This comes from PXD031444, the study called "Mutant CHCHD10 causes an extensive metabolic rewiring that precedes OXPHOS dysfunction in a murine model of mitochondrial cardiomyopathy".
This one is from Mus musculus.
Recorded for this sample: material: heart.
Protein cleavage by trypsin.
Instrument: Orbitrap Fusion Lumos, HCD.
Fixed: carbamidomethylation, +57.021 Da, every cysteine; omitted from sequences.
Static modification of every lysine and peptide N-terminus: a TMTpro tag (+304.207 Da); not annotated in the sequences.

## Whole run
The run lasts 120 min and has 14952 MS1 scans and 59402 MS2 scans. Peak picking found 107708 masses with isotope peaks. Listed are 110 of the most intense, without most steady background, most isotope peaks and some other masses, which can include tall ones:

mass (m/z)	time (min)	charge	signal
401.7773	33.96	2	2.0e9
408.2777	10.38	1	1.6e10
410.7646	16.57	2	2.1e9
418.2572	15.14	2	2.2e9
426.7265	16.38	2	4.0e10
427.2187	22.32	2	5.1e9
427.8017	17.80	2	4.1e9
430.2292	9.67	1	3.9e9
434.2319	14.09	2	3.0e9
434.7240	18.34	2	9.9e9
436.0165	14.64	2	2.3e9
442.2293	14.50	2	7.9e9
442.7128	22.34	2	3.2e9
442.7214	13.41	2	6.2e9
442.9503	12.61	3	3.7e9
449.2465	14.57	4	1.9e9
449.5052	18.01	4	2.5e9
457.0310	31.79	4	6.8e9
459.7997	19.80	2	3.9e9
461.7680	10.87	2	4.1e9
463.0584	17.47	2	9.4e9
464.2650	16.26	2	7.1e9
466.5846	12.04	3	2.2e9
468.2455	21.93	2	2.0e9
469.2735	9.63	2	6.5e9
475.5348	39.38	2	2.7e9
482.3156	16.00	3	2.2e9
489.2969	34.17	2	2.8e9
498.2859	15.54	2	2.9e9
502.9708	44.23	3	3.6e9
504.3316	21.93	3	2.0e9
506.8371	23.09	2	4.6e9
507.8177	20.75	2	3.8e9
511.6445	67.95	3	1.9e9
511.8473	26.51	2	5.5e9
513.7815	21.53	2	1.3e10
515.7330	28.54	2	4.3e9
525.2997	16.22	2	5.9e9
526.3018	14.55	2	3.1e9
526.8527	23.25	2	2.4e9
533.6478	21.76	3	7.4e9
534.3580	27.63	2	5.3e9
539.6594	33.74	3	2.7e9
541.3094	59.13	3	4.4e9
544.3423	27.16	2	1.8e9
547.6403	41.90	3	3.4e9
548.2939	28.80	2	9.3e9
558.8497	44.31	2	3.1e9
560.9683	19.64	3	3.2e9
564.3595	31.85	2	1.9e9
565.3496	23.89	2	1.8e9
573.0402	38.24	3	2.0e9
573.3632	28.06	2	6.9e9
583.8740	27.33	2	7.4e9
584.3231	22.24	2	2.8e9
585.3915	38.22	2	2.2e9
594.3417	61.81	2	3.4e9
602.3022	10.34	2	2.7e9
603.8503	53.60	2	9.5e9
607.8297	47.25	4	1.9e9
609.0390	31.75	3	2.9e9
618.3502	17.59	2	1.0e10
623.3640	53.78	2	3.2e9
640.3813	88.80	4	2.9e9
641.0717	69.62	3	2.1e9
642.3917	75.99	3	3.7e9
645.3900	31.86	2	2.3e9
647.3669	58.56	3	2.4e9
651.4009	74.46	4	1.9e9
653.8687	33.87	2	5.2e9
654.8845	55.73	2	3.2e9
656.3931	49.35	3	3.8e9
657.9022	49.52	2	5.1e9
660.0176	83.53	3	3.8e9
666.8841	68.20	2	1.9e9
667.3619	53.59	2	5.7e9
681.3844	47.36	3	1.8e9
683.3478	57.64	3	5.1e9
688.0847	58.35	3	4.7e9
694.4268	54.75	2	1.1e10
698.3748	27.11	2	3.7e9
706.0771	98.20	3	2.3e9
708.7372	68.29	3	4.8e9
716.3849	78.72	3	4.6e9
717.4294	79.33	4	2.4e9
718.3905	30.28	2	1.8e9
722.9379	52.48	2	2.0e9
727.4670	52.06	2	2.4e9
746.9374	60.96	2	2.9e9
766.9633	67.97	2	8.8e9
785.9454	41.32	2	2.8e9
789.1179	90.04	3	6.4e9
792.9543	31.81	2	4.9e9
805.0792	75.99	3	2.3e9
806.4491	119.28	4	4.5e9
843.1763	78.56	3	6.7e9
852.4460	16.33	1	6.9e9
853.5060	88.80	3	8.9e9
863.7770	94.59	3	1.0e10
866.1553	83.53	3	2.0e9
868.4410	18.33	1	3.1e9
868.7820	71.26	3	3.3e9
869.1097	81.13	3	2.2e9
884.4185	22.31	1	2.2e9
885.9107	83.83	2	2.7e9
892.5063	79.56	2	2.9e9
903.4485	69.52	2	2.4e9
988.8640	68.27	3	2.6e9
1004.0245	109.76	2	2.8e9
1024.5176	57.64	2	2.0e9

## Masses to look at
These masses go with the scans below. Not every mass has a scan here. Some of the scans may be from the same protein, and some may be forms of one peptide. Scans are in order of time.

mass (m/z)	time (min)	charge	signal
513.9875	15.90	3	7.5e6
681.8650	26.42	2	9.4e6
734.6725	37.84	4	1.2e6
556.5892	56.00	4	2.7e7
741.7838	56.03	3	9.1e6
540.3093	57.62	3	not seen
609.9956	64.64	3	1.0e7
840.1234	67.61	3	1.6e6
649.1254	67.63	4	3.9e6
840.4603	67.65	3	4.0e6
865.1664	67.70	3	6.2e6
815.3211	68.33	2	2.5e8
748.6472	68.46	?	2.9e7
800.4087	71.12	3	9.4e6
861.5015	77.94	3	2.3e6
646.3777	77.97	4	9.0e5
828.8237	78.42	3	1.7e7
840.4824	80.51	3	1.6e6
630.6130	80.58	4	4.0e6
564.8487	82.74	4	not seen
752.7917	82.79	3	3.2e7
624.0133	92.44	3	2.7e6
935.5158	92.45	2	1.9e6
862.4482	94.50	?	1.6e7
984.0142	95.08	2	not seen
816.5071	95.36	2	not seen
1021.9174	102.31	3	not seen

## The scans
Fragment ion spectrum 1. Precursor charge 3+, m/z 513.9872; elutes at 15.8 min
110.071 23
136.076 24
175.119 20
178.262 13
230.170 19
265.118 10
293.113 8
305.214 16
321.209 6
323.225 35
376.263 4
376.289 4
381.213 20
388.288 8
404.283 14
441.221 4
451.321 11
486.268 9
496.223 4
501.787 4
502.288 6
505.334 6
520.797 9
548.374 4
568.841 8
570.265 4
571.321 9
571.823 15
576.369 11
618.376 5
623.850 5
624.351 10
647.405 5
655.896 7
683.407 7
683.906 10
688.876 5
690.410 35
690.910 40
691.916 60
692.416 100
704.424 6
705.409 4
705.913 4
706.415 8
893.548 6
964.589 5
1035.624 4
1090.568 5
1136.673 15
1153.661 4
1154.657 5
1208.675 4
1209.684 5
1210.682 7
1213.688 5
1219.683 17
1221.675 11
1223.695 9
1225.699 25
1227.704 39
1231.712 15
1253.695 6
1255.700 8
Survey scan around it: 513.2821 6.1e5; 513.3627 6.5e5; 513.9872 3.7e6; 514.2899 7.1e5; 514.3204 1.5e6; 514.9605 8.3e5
Hits:
  VTAAGQTKR, 0.90
From: Dysferlin (Dysf, Q9ESD7)
Identified fragments: 175.119: y1, 305.214: tag ion, 376.289: a1, 404.283: b1, 505.334: b2, 548.374: a3, 568.841: y8++, 576.369: b3, 647.405: b4, 704.424: b5, 893.548: y5, 964.589: y6, 1035.624: y7, 1136.673: y8

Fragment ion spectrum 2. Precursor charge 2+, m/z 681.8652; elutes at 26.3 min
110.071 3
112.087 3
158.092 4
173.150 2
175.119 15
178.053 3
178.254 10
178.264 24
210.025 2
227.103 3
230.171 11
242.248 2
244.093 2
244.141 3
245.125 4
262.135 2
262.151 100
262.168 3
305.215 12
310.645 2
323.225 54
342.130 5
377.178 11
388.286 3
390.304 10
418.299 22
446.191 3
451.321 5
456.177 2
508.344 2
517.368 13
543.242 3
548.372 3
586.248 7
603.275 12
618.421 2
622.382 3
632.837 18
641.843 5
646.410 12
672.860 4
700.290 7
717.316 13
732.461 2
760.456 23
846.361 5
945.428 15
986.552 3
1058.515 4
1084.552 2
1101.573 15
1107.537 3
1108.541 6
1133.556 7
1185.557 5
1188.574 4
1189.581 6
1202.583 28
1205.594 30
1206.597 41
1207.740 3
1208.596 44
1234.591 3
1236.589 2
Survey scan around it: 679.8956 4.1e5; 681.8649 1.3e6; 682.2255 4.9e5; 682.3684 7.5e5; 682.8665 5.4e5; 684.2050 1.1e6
Hits:
  IVENPEDSR, 0.99
From: Small ribosomal subunit protein uS15m (Mrps15, Q9DC71)
Identified fragments: 112.087: imm. R-NH3, 158.092: y1-NH3, 175.119: y1, 227.103: PE internal, 244.093: EN internal, 244.141: y2-H2O, 245.125: y2-NH3, 262.151: y2, 305.215: tag ion, 342.130: PED internal, 377.178: y3, 390.304: a1, 418.299: b1, 517.368: b2, 586.248: y5-NH3, 603.275: y5, 618.421: a3, 646.410: b3, 672.860: prec-H2O++, 700.290: y6-NH3, 717.316: y6, 732.461: a4, 760.456: b4, 846.361: y7, 945.428: y8, 986.552: b6, 1084.552: b7-NH3, 1101.573: b7

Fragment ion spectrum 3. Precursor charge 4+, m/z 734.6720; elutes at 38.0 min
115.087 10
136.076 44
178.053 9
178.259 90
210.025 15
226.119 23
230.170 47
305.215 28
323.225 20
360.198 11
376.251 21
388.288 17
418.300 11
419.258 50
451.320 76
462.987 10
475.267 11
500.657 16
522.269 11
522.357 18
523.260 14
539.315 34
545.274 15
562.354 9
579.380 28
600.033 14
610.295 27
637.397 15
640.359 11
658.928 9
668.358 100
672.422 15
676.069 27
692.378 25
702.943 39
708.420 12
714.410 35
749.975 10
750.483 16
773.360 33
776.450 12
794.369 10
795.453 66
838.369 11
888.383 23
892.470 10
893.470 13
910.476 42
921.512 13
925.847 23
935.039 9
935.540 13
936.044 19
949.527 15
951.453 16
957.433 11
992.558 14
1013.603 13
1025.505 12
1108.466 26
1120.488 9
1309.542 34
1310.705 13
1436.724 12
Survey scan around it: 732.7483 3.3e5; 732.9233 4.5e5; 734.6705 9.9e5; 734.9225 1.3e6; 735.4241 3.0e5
Hits:
  KCIGKPGGSLDN[+0.9840]SEQK, 0.99
From: Mitochondrial import inner membrane translocase subunit Tim13 (Timm13, P62075)
Identified fragments: 305.215: tag ion, 451.320: y1, 500.657: b5+++, 562.354: y2-NH3, 579.380: y2, 600.033: b9+++, 676.069: b11+++, 708.420: y3, 714.410: b12+++, 750.483: b5++, 795.453: y4, 892.470: y5-H2O, 910.476: y5, 1013.603: b11++, 1025.505: y6, 1436.724: y11

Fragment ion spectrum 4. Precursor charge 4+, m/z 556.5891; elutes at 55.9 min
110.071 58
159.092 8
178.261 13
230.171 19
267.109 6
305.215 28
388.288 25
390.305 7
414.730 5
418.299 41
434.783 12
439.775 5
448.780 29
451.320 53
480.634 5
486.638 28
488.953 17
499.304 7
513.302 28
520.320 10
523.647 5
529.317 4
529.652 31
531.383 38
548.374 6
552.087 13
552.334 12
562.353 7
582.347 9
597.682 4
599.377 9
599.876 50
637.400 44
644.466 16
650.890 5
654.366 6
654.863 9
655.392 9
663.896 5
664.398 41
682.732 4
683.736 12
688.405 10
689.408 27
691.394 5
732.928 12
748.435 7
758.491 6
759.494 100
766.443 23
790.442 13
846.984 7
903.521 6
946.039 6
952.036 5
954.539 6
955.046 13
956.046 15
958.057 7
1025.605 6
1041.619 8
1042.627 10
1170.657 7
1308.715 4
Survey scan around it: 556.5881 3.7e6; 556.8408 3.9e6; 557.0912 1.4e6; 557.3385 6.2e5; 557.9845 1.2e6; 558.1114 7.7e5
Hits:
  IILDHEKEWK, 0.99
From: Arginine--tRNA ligase, cytoplasmic (Rars1, Q9D0I9)
Identified fragments: 110.071: imm. H, 159.092: imm. W, 267.109: HE internal, 305.215: tag ion, 390.305: a1, 418.299: b1, 439.775: b5-H2O++, 448.780: b5++, 451.320: y1, 486.638: b7+++, 488.953: y6+++, 513.302: b6++, 529.652: b8+++, 531.383: b2, 552.087: prec-H2O++++, 552.334: prec-NH3++++, 562.353: EK internal, 599.876: y4++, 637.400: y2, 644.466: b3, 655.392: y5-H2O++, 664.398: y5++, 691.394: EKE internal, 732.928: y6++, 748.435: y3-H2O, 759.494: b4, 766.443: y3, 790.442: y7++, 846.984: y8++, 903.521: y9++, 1025.605: b6

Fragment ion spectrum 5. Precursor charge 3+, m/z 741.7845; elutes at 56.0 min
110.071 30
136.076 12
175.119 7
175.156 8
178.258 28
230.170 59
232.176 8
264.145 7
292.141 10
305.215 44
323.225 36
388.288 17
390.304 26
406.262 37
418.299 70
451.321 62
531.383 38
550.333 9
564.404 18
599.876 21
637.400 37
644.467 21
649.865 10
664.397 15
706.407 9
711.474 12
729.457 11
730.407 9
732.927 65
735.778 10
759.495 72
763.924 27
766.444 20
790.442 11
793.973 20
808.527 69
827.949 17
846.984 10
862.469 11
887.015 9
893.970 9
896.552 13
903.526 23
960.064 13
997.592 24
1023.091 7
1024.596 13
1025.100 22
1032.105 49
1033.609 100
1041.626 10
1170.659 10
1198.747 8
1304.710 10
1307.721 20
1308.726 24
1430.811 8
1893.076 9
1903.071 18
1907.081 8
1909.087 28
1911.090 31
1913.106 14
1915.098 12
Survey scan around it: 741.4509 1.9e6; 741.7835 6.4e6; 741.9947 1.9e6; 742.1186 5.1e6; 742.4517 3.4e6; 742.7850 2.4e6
The same neutral mass as scan 4, at another charge and at about the same time. Recurring here: that scan's y2, y3, y4++, y5++, y6++, y7++, y8++ and y9++.
Hits:
  IILDHEKEWK, 0.99
From: Arginine--tRNA ligase, cytoplasmic (Rars1, Q9D0I9)
Identified fragments: 110.071: imm. H, 305.215: tag ion, 390.304: a1, 418.299: b1, 451.321: y1, 531.383: b2, 599.876: y4++, 637.400: y2, 644.467: b3, 664.397: y5++, 729.457: b7++, 732.927: y6++, 735.778: prec-H2O+++, 759.495: b4, 766.444: y3, 790.442: y7++, 793.973: b8++, 846.984: y8++, 887.015: b9++, 896.552: b5, 903.526: y9++, 1198.747: y4

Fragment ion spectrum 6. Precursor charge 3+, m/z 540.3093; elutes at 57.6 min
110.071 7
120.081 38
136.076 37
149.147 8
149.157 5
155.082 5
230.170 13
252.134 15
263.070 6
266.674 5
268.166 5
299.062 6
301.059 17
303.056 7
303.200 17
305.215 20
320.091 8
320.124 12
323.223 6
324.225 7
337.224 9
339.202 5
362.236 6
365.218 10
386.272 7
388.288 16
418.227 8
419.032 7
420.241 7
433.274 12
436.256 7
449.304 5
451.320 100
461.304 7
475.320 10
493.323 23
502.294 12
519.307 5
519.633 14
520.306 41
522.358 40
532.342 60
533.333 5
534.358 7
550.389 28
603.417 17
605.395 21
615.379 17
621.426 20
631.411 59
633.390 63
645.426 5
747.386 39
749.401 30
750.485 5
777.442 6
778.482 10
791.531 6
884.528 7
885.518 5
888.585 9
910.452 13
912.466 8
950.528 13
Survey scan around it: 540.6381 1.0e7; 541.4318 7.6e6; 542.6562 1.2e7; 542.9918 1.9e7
Hits:
  GIGVFGDM[+15.9949]AK, 0.99
From: Methionine--tRNA ligase, cytoplasmic (Mars1, Q68FL6)
Identified fragments: 120.081: imm. F, 305.215: tag ion, 320.091: GDM[+15.9949] internal, 320.124: FGD internal, 362.236: b1, 451.320: y1, 475.320: b2, 522.358: y2, 532.342: b3, 603.417: a4, 605.395: y3-CH4SO, 631.411: b4, 750.485: a5, 777.442: y5-CH4SO, 778.482: b5, 950.528: b7
Probable co-eluting peptide: QSLPPGLAVK/3 at m/z 540.01, with 520.306: b2, 550.389: y2, 621.426: y3, 633.390: b3, 791.531: y5, 888.585: y6

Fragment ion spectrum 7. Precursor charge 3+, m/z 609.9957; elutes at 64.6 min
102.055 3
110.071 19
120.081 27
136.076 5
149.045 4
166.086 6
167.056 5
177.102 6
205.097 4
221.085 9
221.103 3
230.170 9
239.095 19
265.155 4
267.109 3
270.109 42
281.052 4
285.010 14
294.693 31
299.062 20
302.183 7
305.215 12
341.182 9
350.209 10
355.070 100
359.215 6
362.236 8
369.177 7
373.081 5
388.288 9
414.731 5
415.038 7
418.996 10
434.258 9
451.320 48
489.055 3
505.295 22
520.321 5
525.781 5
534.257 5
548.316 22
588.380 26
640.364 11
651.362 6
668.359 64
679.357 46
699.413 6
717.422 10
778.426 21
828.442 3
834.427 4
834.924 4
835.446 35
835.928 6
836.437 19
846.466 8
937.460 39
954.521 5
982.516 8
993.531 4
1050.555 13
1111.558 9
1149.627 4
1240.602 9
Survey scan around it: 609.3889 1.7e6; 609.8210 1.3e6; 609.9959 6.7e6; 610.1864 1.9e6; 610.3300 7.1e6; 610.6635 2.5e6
Hits:
  GWMVGFEEHK, 0.99
From: Dysferlin (Dysf, Q9ESD7)
Identified fragments: 102.055: imm. E, 110.071: imm. H, 120.081: imm. F, 177.102: GF-CO internal, 205.097: GF internal, 267.109: EH internal, 294.693: y2++, 305.215: tag ion, 350.209: y3-H2O++, 359.215: y3++, 362.236: b1, 414.731: y4-H2O++, 451.320: y1, 520.321: a2, 525.781: y6++, 548.316: b2, 588.380: y2, 651.362: a3, 679.357: b3, 699.413: y3-H2O, 717.422: y3, 778.426: b4, 835.446: b5, 846.466: y4, 954.521: a6, 982.516: b6, 993.531: y5, 1050.555: y6, 1111.558: b7, 1149.627: y7, 1240.602: b8

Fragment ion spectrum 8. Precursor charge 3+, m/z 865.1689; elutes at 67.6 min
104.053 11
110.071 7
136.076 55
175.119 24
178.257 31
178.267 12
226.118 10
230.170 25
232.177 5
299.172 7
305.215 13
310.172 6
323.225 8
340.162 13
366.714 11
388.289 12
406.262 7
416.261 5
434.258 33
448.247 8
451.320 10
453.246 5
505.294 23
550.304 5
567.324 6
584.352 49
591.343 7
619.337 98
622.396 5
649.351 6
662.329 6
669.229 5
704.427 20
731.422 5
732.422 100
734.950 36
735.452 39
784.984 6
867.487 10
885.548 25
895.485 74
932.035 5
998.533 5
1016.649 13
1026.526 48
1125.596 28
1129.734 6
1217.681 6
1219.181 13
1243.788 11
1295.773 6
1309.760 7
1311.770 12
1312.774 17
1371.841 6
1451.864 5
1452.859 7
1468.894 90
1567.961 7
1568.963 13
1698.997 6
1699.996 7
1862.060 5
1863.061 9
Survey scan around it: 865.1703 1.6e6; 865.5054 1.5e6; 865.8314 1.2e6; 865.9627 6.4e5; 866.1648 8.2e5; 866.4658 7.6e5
Hits:
  EANIYMVPQNIKPALQR, 0.99
From: Dysferlin (Dysf, Q9ESD7)
Identified fragments: 104.053: imm. M, 136.076: imm. Y, 175.119: y1, 226.118: PQ internal, 299.172: ANI internal, 305.215: tag ion, 340.162: PQN internal, 406.262: a1, 416.261: y3, 434.258: b1, 453.246: PQNI internal, 505.294: b2, 567.324: y5-NH3, 584.352: y5, 591.343: a3, 619.337: b3, 622.396: y8++, 704.427: a4, 732.422: b4, 734.950: y10++, 735.452: y10++ iso1, 867.487: a5, 885.548: PQNIK internal, 895.485: b5, 998.533: a6, 1016.649: y6, 1026.526: b6, 1125.596: b7, 1129.734: y7, 1243.788: y8, 1371.841: y9, 1451.864: y10-NH3, 1452.859: y10-NH3 iso1, 1468.894: y10, 1567.961: y11, 1568.963: y11 iso1, 1698.997: y12, 1699.996: y12 iso1, 1862.060: y13, 1863.061: y13 iso1

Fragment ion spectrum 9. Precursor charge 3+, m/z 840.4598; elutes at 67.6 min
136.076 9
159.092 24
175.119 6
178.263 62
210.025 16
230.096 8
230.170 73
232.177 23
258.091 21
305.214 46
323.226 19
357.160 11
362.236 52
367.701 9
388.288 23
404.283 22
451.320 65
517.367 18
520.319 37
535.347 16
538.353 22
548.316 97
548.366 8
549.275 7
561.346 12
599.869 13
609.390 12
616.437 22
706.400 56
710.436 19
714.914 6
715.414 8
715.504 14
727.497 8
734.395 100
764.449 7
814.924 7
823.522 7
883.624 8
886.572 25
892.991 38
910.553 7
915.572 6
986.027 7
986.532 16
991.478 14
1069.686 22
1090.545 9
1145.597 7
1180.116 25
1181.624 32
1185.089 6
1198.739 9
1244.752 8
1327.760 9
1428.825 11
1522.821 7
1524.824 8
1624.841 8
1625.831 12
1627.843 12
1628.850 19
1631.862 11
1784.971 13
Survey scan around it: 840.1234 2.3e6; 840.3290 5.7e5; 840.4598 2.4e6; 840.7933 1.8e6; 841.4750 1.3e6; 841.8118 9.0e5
Hits:
  GWWPCVTEEGEKK selected as M+1, 0.99
From: Dysferlin (Dysf, Q9ESD7)
Identified fragments: 159.092: imm. W, 230.096: PC-CO internal, 258.091: PC internal, 305.214: tag ion, 357.160: PCV internal, 362.236: b1, 451.320: y1, 520.319: a2, 535.347: y4++, 548.316: b2, 599.869: y5++, 706.400: a3, 714.914: y7++, 715.414: y7++ iso1, 734.395: b3, 764.449: y8++, 883.624: y2, 892.991: y10++, 986.027: y11++, 986.532: y11++ iso1, 991.478: b5, 1069.686: y4, 1090.545: b6, 1198.739: y5, 1428.825: y7, 1784.971: y10

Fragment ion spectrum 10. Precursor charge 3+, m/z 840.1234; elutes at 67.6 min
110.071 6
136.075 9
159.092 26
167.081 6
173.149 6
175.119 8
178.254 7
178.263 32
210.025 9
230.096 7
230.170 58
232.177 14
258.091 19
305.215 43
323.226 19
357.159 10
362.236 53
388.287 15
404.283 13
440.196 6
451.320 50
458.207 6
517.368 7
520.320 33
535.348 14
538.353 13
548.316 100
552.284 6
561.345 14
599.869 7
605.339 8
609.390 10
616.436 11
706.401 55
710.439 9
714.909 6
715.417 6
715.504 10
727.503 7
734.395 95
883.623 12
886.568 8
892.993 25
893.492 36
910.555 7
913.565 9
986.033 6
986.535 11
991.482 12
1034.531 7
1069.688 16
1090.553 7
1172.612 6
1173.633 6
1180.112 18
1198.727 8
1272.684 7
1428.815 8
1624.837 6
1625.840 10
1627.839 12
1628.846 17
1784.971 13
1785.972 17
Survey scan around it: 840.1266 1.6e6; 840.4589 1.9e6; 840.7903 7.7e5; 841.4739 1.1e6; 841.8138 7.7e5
Hits:
  GWWPCVTEEGEKK, 0.99
From: Dysferlin (Dysf, Q9ESD7)
Identified fragments: 159.092: imm. W, 230.096: PC-CO internal, 258.091: PC internal, 305.215: tag ion, 357.159: PCV internal, 362.236: b1, 451.320: y1, 458.207: PCVT internal, 520.320: a2, 535.348: y4++, 548.316: b2, 599.869: y5++, 706.401: a3, 714.909: y7++, 715.417: y7++ iso1, 734.395: b3, 883.623: y2, 892.993: y10++, 893.492: y10++ iso1, 986.033: y11++, 986.535: y11++ iso1, 991.482: b5, 1034.531: b12++, 1069.688: y4, 1090.553: b6, 1198.727: y5, 1428.815: y7, 1784.971: y10, 1785.972: y10 iso1

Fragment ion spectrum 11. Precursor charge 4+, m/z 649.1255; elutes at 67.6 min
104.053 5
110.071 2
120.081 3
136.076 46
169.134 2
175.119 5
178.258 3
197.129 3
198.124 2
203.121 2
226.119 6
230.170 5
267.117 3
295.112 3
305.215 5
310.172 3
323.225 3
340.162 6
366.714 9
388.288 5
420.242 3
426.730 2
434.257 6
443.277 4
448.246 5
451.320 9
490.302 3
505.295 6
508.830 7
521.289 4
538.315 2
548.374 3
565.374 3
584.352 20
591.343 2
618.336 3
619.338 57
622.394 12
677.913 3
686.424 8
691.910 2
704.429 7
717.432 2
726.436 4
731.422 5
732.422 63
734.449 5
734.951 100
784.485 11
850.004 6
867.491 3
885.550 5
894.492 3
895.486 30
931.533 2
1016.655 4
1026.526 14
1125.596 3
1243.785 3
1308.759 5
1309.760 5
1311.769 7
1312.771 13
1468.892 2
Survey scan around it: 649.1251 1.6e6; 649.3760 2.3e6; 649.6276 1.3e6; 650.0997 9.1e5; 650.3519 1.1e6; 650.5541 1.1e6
Same neutral mass as scan 8, at another charge and at about the same time. The peaks in common include scan 8's b7, y1, y5, y6, y8, y8++, y10 and y10++.
Hits:
  EANIYMVPQNIKPALQR, 0.99
From: Dysferlin (Dysf, Q9ESD7)
Identified fragments: 104.053: imm. M, 136.076: imm. Y, 169.134: VP-CO internal, 175.119: y1, 197.129: VP internal, 198.124: PQ-CO internal, 226.119: PQ internal, 267.117: YM-CO internal, 295.112: YM internal, 305.215: tag ion, 340.162: PQN internal, 434.257: b1, 490.302: y10+++, 505.295: b2, 508.830: y6++, 565.374: y7++, 584.352: y5, 591.343: a3, 619.338: b3, 622.394: y8++, 677.913: y9-NH3++, 686.424: y9++, 704.429: a4, 726.436: y10-NH3++, 732.422: b4, 734.951: y10++, 784.485: y11++, 850.004: y12++, 867.491: a5, 885.550: PQNIK internal, 895.486: b5, 931.533: y13++, 1016.655: y6, 1026.526: b6, 1125.596: b7, 1243.785: y8, 1468.892: y10

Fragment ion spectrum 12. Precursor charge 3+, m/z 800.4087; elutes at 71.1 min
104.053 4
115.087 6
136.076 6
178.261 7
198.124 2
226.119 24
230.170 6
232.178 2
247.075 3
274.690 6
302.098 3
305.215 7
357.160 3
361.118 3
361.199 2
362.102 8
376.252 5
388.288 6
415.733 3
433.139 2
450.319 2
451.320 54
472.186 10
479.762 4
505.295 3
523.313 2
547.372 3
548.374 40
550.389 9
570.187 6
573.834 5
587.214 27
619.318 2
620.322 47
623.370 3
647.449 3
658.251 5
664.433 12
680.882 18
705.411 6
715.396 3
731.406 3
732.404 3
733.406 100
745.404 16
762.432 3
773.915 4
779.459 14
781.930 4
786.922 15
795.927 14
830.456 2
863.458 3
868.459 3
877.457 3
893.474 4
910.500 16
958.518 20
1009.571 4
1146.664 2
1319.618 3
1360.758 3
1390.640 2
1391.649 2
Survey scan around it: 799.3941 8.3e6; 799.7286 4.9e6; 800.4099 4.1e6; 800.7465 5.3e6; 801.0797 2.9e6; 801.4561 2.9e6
Hits:
  AEDLPQMDDAVMDNVK, 0.99
From: Dysferlin (Dysf, Q9ESD7)
Identified fragments: 104.053: imm. M, 198.124: PQ-CO internal, 226.119: PQ internal, 247.075: MD internal, 302.098: DDA internal, 305.215: tag ion, 357.160: PQM internal, 361.118: MDN internal, 362.102: MDD internal, 376.252: b1, 433.139: MDDA internal, 451.320: y1, 472.186: PQMD internal, 505.295: b2, 550.389: y2, 587.214: PQMDD internal, 620.322: b3, 658.251: PQMDDA internal, 664.433: y3, 705.411: a4, 715.396: b4-H2O, 733.406: b4, 762.432: y4-NH3, 779.459: y4, 830.456: b5, 893.474: y5-NH3, 910.500: y5, 958.518: b6, 1009.571: y6, 1319.618: b9, 1390.640: b10, 1391.649: b10 iso1

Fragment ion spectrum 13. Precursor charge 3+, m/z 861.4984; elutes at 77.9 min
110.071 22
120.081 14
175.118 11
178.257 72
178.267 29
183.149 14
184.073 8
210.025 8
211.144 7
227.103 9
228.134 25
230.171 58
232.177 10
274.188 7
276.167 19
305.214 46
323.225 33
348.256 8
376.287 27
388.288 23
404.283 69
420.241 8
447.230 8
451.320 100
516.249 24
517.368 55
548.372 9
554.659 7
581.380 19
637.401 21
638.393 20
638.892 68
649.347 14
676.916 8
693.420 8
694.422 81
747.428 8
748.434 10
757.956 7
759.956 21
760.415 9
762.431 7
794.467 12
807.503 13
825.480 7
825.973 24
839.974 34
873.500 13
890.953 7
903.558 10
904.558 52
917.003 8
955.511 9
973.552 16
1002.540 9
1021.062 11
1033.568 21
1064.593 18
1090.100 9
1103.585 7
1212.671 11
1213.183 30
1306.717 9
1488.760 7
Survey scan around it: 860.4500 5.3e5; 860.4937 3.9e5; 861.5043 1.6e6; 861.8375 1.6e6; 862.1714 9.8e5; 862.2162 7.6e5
Hits:
  VLPKDDIECPLGWK, 0.99
From: Dysferlin (Dysf, Q9ESD7)
Identified fragments: 183.149: LP-CO internal, 211.144: LP internal, 305.214: tag ion, 376.287: a1, 404.283: b1, 451.320: y1, 517.368: b2, 581.380: b5++, 637.401: y2, 638.892: b6++, 694.422: y3, 759.956: b8++, 760.415: PKDD internal, 807.503: y4, 839.974: b9++, 873.500: PKDDI internal, 904.558: y5, 973.552: b12++, 1002.540: PKDDIE internal, 1033.568: y12++, 1064.593: y6, 1090.100: y13++, 1306.717: y8

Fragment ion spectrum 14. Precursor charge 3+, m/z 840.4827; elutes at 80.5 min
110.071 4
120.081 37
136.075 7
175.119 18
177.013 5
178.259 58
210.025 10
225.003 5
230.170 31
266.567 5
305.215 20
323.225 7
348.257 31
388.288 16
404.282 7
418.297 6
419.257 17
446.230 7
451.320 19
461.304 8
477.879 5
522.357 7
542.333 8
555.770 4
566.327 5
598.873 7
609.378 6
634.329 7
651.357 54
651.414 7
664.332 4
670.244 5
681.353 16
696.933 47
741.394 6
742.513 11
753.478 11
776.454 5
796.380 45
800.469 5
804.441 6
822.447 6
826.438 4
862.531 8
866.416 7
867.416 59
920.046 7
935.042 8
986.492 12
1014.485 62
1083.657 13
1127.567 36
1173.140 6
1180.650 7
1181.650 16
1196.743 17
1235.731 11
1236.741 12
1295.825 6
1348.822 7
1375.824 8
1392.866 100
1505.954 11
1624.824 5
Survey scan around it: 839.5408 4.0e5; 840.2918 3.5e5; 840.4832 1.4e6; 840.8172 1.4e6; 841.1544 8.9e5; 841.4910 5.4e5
Hits:
  NFDDAFLPVLKPHLER, 0.99
From: Proteasome activator complex subunit 4 (Psme4, Q5SSW2)
Identified fragments: 110.071: imm. H, 120.081: imm. F, 175.119: y1, 305.215: tag ion, 419.257: b1, 542.333: y6++, 566.327: b2, 598.873: y7++, 634.329: y5-NH3, 651.357: y5, 664.332: b3-NH3, 681.353: b3, 696.933: y9++, 742.513: PVLK internal, 753.478: y10++, 796.380: b4, 862.531: y12++, 867.416: b5, 920.046: y13++, 935.042: b11++, 986.492: a6, 1014.485: b6, 1083.657: y6, 1127.567: b7, 1196.743: y7, 1392.866: y9, 1505.954: y10

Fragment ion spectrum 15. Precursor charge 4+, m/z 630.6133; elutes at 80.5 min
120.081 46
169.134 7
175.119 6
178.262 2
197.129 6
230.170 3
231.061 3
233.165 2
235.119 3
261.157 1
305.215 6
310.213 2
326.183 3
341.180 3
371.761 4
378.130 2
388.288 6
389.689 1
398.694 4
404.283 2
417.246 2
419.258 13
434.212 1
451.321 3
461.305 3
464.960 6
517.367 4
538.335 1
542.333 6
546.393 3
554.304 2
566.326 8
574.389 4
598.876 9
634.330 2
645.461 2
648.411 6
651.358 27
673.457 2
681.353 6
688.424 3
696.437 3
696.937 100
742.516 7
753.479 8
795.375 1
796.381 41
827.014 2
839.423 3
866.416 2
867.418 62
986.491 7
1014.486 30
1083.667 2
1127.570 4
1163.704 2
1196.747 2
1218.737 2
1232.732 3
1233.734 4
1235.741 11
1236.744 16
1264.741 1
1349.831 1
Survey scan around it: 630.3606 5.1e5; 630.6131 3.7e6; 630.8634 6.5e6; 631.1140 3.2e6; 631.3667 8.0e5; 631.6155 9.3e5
The same neutral mass as scan 14, at another charge and at about the same time. The peaks in common include that scan's y1, y5, y6, y6++, y7, y7++, y9++ and y10++.
Hits:
  NFDDAFLPVLKPHLER, 0.99
From: Proteasome activator complex subunit 4 (Psme4, Q5SSW2)
Identified fragments: 120.081: imm. F, 169.134: PV-CO internal, 175.119: y1, 197.129: PV internal, 231.061: DD internal, 235.119: PH internal, 305.215: tag ion, 310.213: LPV internal, 326.183: y5++, 378.130: FDD internal, 417.246: y3, 419.258: b1, 464.960: y9+++, 538.335: a2, 542.333: y6++, 546.393: LK internal, 554.304: y4, 566.326: b2, 598.876: y7++, 634.330: y5-NH3, 645.461: VLK internal, 648.411: y8++, 651.358: y5, 681.353: b3, 688.424: y9-NH3++, 696.937: y9++, 742.516: PVLK internal, 753.479: y10++, 796.381: b4, 827.014: y11++, 839.423: a5, 867.418: b5, 986.491: a6, 1014.486: b6, 1083.667: y6, 1127.570: b7, 1196.747: y7

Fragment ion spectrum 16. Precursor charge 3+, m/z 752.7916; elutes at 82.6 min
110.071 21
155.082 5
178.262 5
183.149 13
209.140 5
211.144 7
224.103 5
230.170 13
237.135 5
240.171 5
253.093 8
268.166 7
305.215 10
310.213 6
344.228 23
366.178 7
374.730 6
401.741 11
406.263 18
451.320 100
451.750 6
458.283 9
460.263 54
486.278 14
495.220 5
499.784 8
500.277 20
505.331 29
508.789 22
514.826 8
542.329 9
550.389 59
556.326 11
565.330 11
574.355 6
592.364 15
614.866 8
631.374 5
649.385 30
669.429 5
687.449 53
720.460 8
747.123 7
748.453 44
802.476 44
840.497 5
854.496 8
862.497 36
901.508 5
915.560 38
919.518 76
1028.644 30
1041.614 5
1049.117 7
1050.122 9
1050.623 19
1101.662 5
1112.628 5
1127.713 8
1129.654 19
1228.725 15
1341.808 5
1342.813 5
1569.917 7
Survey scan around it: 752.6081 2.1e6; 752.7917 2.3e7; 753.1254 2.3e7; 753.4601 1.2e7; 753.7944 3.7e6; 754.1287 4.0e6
Hits:
  TVSGVNGPLVILDHVK, 0.99
From: V-type proton ATPase subunit B, brain isoform (Atp6v1b2, P62814)
Identified fragments: 110.071: imm. H, 155.082: GP internal, 183.149: PL-CO internal, 209.140: HV-CO internal, 211.144: PL internal, 237.135: HV internal, 253.093: DH internal, 268.166: GPL internal, 305.215: tag ion, 310.213: PLV internal, 344.228: y3++, 366.178: LDH internal, 401.741: y4++, 406.263: b1, 451.320: y1, 458.283: y5++, 505.331: b2, 514.826: y6++, 550.389: y2, 574.355: b3-H2O, 592.364: b3, 631.374: b4-H2O, 649.385: b4, 669.429: y9++, 687.449: y3, 720.460: a5, 747.123: prec-NH3+++, 748.453: b5, 802.476: y4, 862.497: b6, 901.508: b7-H2O, 915.560: y5, 919.518: b7, 1028.644: y6, 1101.662: a9, 1112.628: b9-NH3, 1127.713: y7, 1129.654: b9, 1228.725: b10, 1341.808: b11, 1342.813: b11 iso1, 1569.917: b13

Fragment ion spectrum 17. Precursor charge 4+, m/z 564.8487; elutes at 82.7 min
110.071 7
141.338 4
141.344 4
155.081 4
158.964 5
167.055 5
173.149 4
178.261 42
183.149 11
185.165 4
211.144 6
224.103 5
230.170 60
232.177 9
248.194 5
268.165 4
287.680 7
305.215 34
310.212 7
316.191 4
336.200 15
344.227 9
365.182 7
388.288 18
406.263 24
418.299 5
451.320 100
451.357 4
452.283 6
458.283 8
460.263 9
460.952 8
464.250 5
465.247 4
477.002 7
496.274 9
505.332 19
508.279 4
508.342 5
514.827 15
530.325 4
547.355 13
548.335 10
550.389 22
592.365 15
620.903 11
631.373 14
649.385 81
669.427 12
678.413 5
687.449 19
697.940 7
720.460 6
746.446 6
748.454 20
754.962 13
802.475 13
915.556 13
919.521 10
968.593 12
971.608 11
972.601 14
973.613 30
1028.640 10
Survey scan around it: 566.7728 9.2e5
The same neutral mass as scan 16, in a different charge state and at about the same time. Recurring here: scan 16's y3, y3++, y4, y5, y5++, y6, y6++ and y9++.
Hits:
  TVSGVNGPLVILDHVK, 0.90
From: V-type proton ATPase subunit B, brain isoform (Atp6v1b2, P62814)
Identified fragments: 110.071: imm. H, 155.081: GP internal, 183.149: PL-CO internal, 211.144: PL internal, 268.165: y4+++, 305.215: tag ion, 310.212: PLV internal, 344.227: y3++, 406.263: b1, 451.320: y1, 458.283: y5++, 465.247: LDHV internal, 505.332: b2, 514.827: y6++, 550.389: y2, 592.365: b3, 620.903: y8++, 631.373: b4-H2O, 649.385: b4, 669.427: y9++, 687.449: y3, 697.940: y10++, 720.460: a5, 746.446: y11-NH3++, 748.454: b5, 754.962: y11++, 802.475: y4, 915.556: y5, 919.521: b7, 1028.640: y6

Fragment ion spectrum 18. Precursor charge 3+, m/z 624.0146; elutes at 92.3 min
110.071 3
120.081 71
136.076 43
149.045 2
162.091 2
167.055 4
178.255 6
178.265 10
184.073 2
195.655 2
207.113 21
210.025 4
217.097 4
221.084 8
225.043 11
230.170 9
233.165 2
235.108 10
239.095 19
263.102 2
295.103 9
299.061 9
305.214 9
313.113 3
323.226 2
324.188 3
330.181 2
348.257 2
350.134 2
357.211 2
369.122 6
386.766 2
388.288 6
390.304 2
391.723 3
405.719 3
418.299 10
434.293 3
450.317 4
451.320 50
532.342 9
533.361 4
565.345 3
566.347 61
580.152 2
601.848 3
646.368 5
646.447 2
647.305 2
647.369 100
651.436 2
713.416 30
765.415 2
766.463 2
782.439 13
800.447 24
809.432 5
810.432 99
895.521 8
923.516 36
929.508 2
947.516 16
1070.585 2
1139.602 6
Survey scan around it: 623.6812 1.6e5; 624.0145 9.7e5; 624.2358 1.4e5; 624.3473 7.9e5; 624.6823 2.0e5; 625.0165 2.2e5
Hits:
  LNDYIFSFDK, 0.99
From: Arginine--tRNA ligase, cytoplasmic (Rars1, Q9D0I9)
Identified fragments: 120.081: imm. F, 136.076: imm. Y, 207.113: FS-CO internal, 217.097: FS-H2O internal, 235.108: FS internal, 263.102: FD internal, 305.214: tag ion, 350.134: SFD internal, 357.211: y3++, 390.304: a1, 391.723: y4-H2O++, 418.299: b1, 434.293: y1-NH3, 451.320: y1, 532.342: b2, 566.347: y2, 647.369: b3, 713.416: y3, 782.439: y4-H2O, 800.447: y4, 810.432: b4, 895.521: a5, 923.516: b5, 929.508: y5-H2O, 947.516: y5, 1070.585: b6, 1139.602: b7-H2O

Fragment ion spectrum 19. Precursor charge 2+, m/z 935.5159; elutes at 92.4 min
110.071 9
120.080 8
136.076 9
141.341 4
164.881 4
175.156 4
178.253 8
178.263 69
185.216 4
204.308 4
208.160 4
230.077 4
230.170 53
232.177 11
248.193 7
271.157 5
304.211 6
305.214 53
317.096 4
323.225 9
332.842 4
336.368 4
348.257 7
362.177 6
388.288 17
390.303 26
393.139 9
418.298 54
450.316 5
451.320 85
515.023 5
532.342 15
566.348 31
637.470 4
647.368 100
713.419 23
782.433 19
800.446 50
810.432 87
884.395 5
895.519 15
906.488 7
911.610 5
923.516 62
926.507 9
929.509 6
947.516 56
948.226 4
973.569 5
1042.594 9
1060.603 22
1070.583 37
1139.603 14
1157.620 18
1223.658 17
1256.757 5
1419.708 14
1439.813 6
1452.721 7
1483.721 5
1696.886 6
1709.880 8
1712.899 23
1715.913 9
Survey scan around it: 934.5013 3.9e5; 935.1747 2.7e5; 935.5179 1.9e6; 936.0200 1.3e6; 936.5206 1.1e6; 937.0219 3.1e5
Same neutral mass as scan 18, in a different charge state and at about the same time. Recurring here: that scan's b4, b5, b6, y1, y2, y3, y4 and y5.
Hits:
  LNDYIFSFDK, 0.99
From: Arginine--tRNA ligase, cytoplasmic (Rars1, Q9D0I9)
Identified fragments: 120.080: imm. F, 136.076: imm. Y, 230.077: ND internal, 305.214: tag ion, 390.303: a1, 393.139: NDY internal, 418.298: b1, 451.320: y1, 532.342: b2, 566.348: y2, 647.368: b3, 713.419: y3, 782.433: y4-H2O, 800.446: y4, 810.432: b4, 895.519: a5, 906.488: b5-NH3, 923.516: b5, 926.507: prec-H2O++, 929.509: y5-H2O, 947.516: y5, 1042.594: y6-H2O, 1060.603: y6, 1070.583: b6, 1139.603: b7-H2O, 1157.620: b7, 1223.658: y7, 1419.708: b9, 1452.721: y9

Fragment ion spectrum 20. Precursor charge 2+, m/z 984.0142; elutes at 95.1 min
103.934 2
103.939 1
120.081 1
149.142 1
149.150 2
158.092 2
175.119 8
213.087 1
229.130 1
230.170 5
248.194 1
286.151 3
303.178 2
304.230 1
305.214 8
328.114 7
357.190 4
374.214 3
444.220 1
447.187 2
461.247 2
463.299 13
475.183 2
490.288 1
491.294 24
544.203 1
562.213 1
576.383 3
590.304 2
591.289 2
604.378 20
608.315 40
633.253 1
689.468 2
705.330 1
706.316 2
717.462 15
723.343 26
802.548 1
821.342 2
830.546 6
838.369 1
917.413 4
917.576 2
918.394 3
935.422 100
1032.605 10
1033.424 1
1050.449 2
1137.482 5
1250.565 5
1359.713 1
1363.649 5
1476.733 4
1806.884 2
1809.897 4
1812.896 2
Hits:
  WLLLSDPDDFSAGAR, 0.99
From: Dysferlin (Dysf, Q9ESD7)
Identified fragments: 120.081: imm. F, 158.092: y1-NH3, 175.119: y1, 213.087: DP internal, 229.130: y2-NH3, 286.151: y3-NH3, 303.178: y3, 305.214: tag ion, 328.114: DPD internal, 357.190: y4-NH3, 374.214: y4, 444.220: y5-NH3, 461.247: y5, 463.299: a1, 475.183: PDDF internal, 491.294: b1, 562.213: PDDFS internal, 576.383: a2, 590.304: y6-H2O, 591.289: y6-NH3, 604.378: b2, 608.315: y6, 633.253: PDDFSA internal, 689.468: a3, 705.330: y7-H2O, 706.316: y7-NH3, 717.462: b3, 723.343: y7, 802.548: a4, 821.342: y8-NH3, 830.546: b4, 838.369: y8, 917.413: y9-H2O, 917.576: b5, 918.394: y9-NH3, 935.422: y9, 1032.605: b6, 1033.424: y10-NH3, 1050.449: y10, 1137.482: y11, 1250.565: y12, 1359.713: b9, 1363.649: y13, 1476.733: y14

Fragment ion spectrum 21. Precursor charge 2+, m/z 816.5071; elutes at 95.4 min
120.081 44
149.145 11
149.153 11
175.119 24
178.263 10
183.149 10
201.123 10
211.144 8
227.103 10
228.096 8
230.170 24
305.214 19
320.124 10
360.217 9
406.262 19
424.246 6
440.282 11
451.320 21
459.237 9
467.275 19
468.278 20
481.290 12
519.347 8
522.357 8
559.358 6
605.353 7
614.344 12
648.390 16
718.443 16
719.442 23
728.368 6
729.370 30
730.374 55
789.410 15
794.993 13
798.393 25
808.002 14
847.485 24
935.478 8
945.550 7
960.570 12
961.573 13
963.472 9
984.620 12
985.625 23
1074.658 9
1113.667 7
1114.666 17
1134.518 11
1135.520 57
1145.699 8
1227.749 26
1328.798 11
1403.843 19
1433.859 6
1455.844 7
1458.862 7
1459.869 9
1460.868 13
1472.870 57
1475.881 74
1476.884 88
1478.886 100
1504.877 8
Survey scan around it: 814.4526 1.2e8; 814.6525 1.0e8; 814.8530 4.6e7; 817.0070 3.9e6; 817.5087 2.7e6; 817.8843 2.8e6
Hits:
  TLEAQIIALTVR, 0.90
From: Small ribosomal subunit protein uS15m (Mrps15, Q9DC71)
Identified fragments: 175.119: y1, 305.214: tag ion, 406.262: b1, 519.347: b2, 559.358: y5, 648.390: b3, 847.485: b5, 960.570: b6, 961.573: b6 iso1, 984.620: y9, 1113.667: y10

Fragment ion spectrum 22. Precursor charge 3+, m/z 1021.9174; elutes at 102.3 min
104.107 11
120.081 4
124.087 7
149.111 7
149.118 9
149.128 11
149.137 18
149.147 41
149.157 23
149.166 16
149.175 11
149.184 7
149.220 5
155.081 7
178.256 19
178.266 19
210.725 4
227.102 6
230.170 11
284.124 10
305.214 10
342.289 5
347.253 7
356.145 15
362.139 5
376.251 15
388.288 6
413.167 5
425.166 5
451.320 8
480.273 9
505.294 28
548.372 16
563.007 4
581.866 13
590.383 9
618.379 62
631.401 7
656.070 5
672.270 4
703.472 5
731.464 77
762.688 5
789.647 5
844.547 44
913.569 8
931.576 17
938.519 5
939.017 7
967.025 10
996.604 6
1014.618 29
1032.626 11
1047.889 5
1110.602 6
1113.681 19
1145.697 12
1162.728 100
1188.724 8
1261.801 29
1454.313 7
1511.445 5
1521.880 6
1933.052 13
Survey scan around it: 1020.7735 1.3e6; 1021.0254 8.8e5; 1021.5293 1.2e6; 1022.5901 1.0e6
Hits:
  AELLISTVGPEECVVPFLTRPK, 0.99
From: Methionine--tRNA ligase, cytoplasmic (Mars1, Q68FL6)
Identified fragments: 120.081: imm. F, 155.081: GP internal, 227.102: PE internal, 284.124: GPE internal, 305.214: tag ion, 356.145: PEE internal, 376.251: b1, 413.167: GPEE internal, 451.320: y1, 505.294: b2, 548.372: y2, 581.866: y7++, 590.383: a3, 618.379: b3, 631.401: y8++, 703.472: a4, 731.464: b4, 844.547: b5, 913.569: b6-H2O, 931.576: b6, 938.519: y13++, 939.017: y13++ iso1, 967.025: y14++, 1014.618: b7-H2O, 1032.626: b7, 1110.602: y17++, 1113.681: b8-H2O, 1145.697: y7-NH3, 1162.728: y7, 1188.724: b9, 1261.801: y8, 1933.052: y14

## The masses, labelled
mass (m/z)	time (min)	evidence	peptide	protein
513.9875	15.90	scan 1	VTAAGQTKR	Dysf
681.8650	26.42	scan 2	IVENPEDSR	Mrps15
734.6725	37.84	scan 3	KCIGKPGGSLDN[+0.9840]SEQK	Timm13
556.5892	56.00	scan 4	IILDHEKEWK	Rars1
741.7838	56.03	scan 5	IILDHEKEWK	Rars1
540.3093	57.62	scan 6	GIGVFGDM[+15.9949]AK	Mars1
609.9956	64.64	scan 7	GWMVGFEEHK	Dysf
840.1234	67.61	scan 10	GWWPCVTEEGEKK	Dysf
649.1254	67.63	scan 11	EANIYMVPQNIKPALQR	Dysf
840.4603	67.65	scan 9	GWWPCVTEEGEKK selected as M+1	Dysf
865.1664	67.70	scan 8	EANIYMVPQNIKPALQR	Dysf
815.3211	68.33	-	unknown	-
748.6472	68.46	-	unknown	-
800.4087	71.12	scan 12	AEDLPQMDDAVMDNVK	Dysf
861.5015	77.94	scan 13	VLPKDDIECPLGWK	Dysf
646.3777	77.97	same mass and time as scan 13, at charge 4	VLPKDDIECPLGWK	Dysf
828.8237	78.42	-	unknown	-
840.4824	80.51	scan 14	NFDDAFLPVLKPHLER	Psme4
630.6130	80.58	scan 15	NFDDAFLPVLKPHLER	Psme4
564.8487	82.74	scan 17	TVSGVNGPLVILDHVK	Atp6v1b2
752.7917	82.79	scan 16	TVSGVNGPLVILDHVK	Atp6v1b2
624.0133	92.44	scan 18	LNDYIFSFDK	Rars1
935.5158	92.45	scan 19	LNDYIFSFDK	Rars1
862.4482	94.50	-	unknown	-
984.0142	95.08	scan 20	WLLLSDPDDFSAGAR	Dysf
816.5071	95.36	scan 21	TLEAQIIALTVR	Mrps15
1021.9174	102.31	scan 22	AELLISTVGPEECVVPFLTRPK	Mars1

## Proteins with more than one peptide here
- Scans 1, 7, 8, 9, 10, 11, 12, 13 and 20: 7 peptides of Dysferlin (Dysf, Q9ESD7). These scans cover residues 245-253, 322-336, 390-405, 990-1003, 1325-1341, 1852-1861 and 1977-1989 of its 2090 residues.
- Scans 2 and 21: 2 peptides of Small ribosomal subunit protein uS15m (Mrps15, Q9DC71). These scans cover residues 116-136 of its 258 residues.
- Scans 4, 5, 18 and 19: 2 peptides of Arginine--tRNA ligase, cytoplasmic (Rars1, Q9D0I9). These scans cover residues 513-522 and 564-573 of its 660 residues.
- Scans 6 and 22: 2 peptides of Methionine--tRNA ligase, cytoplasmic (Mars1, Q68FL6). These scans cover residues 26-47 and 601-610 of its 902 residues.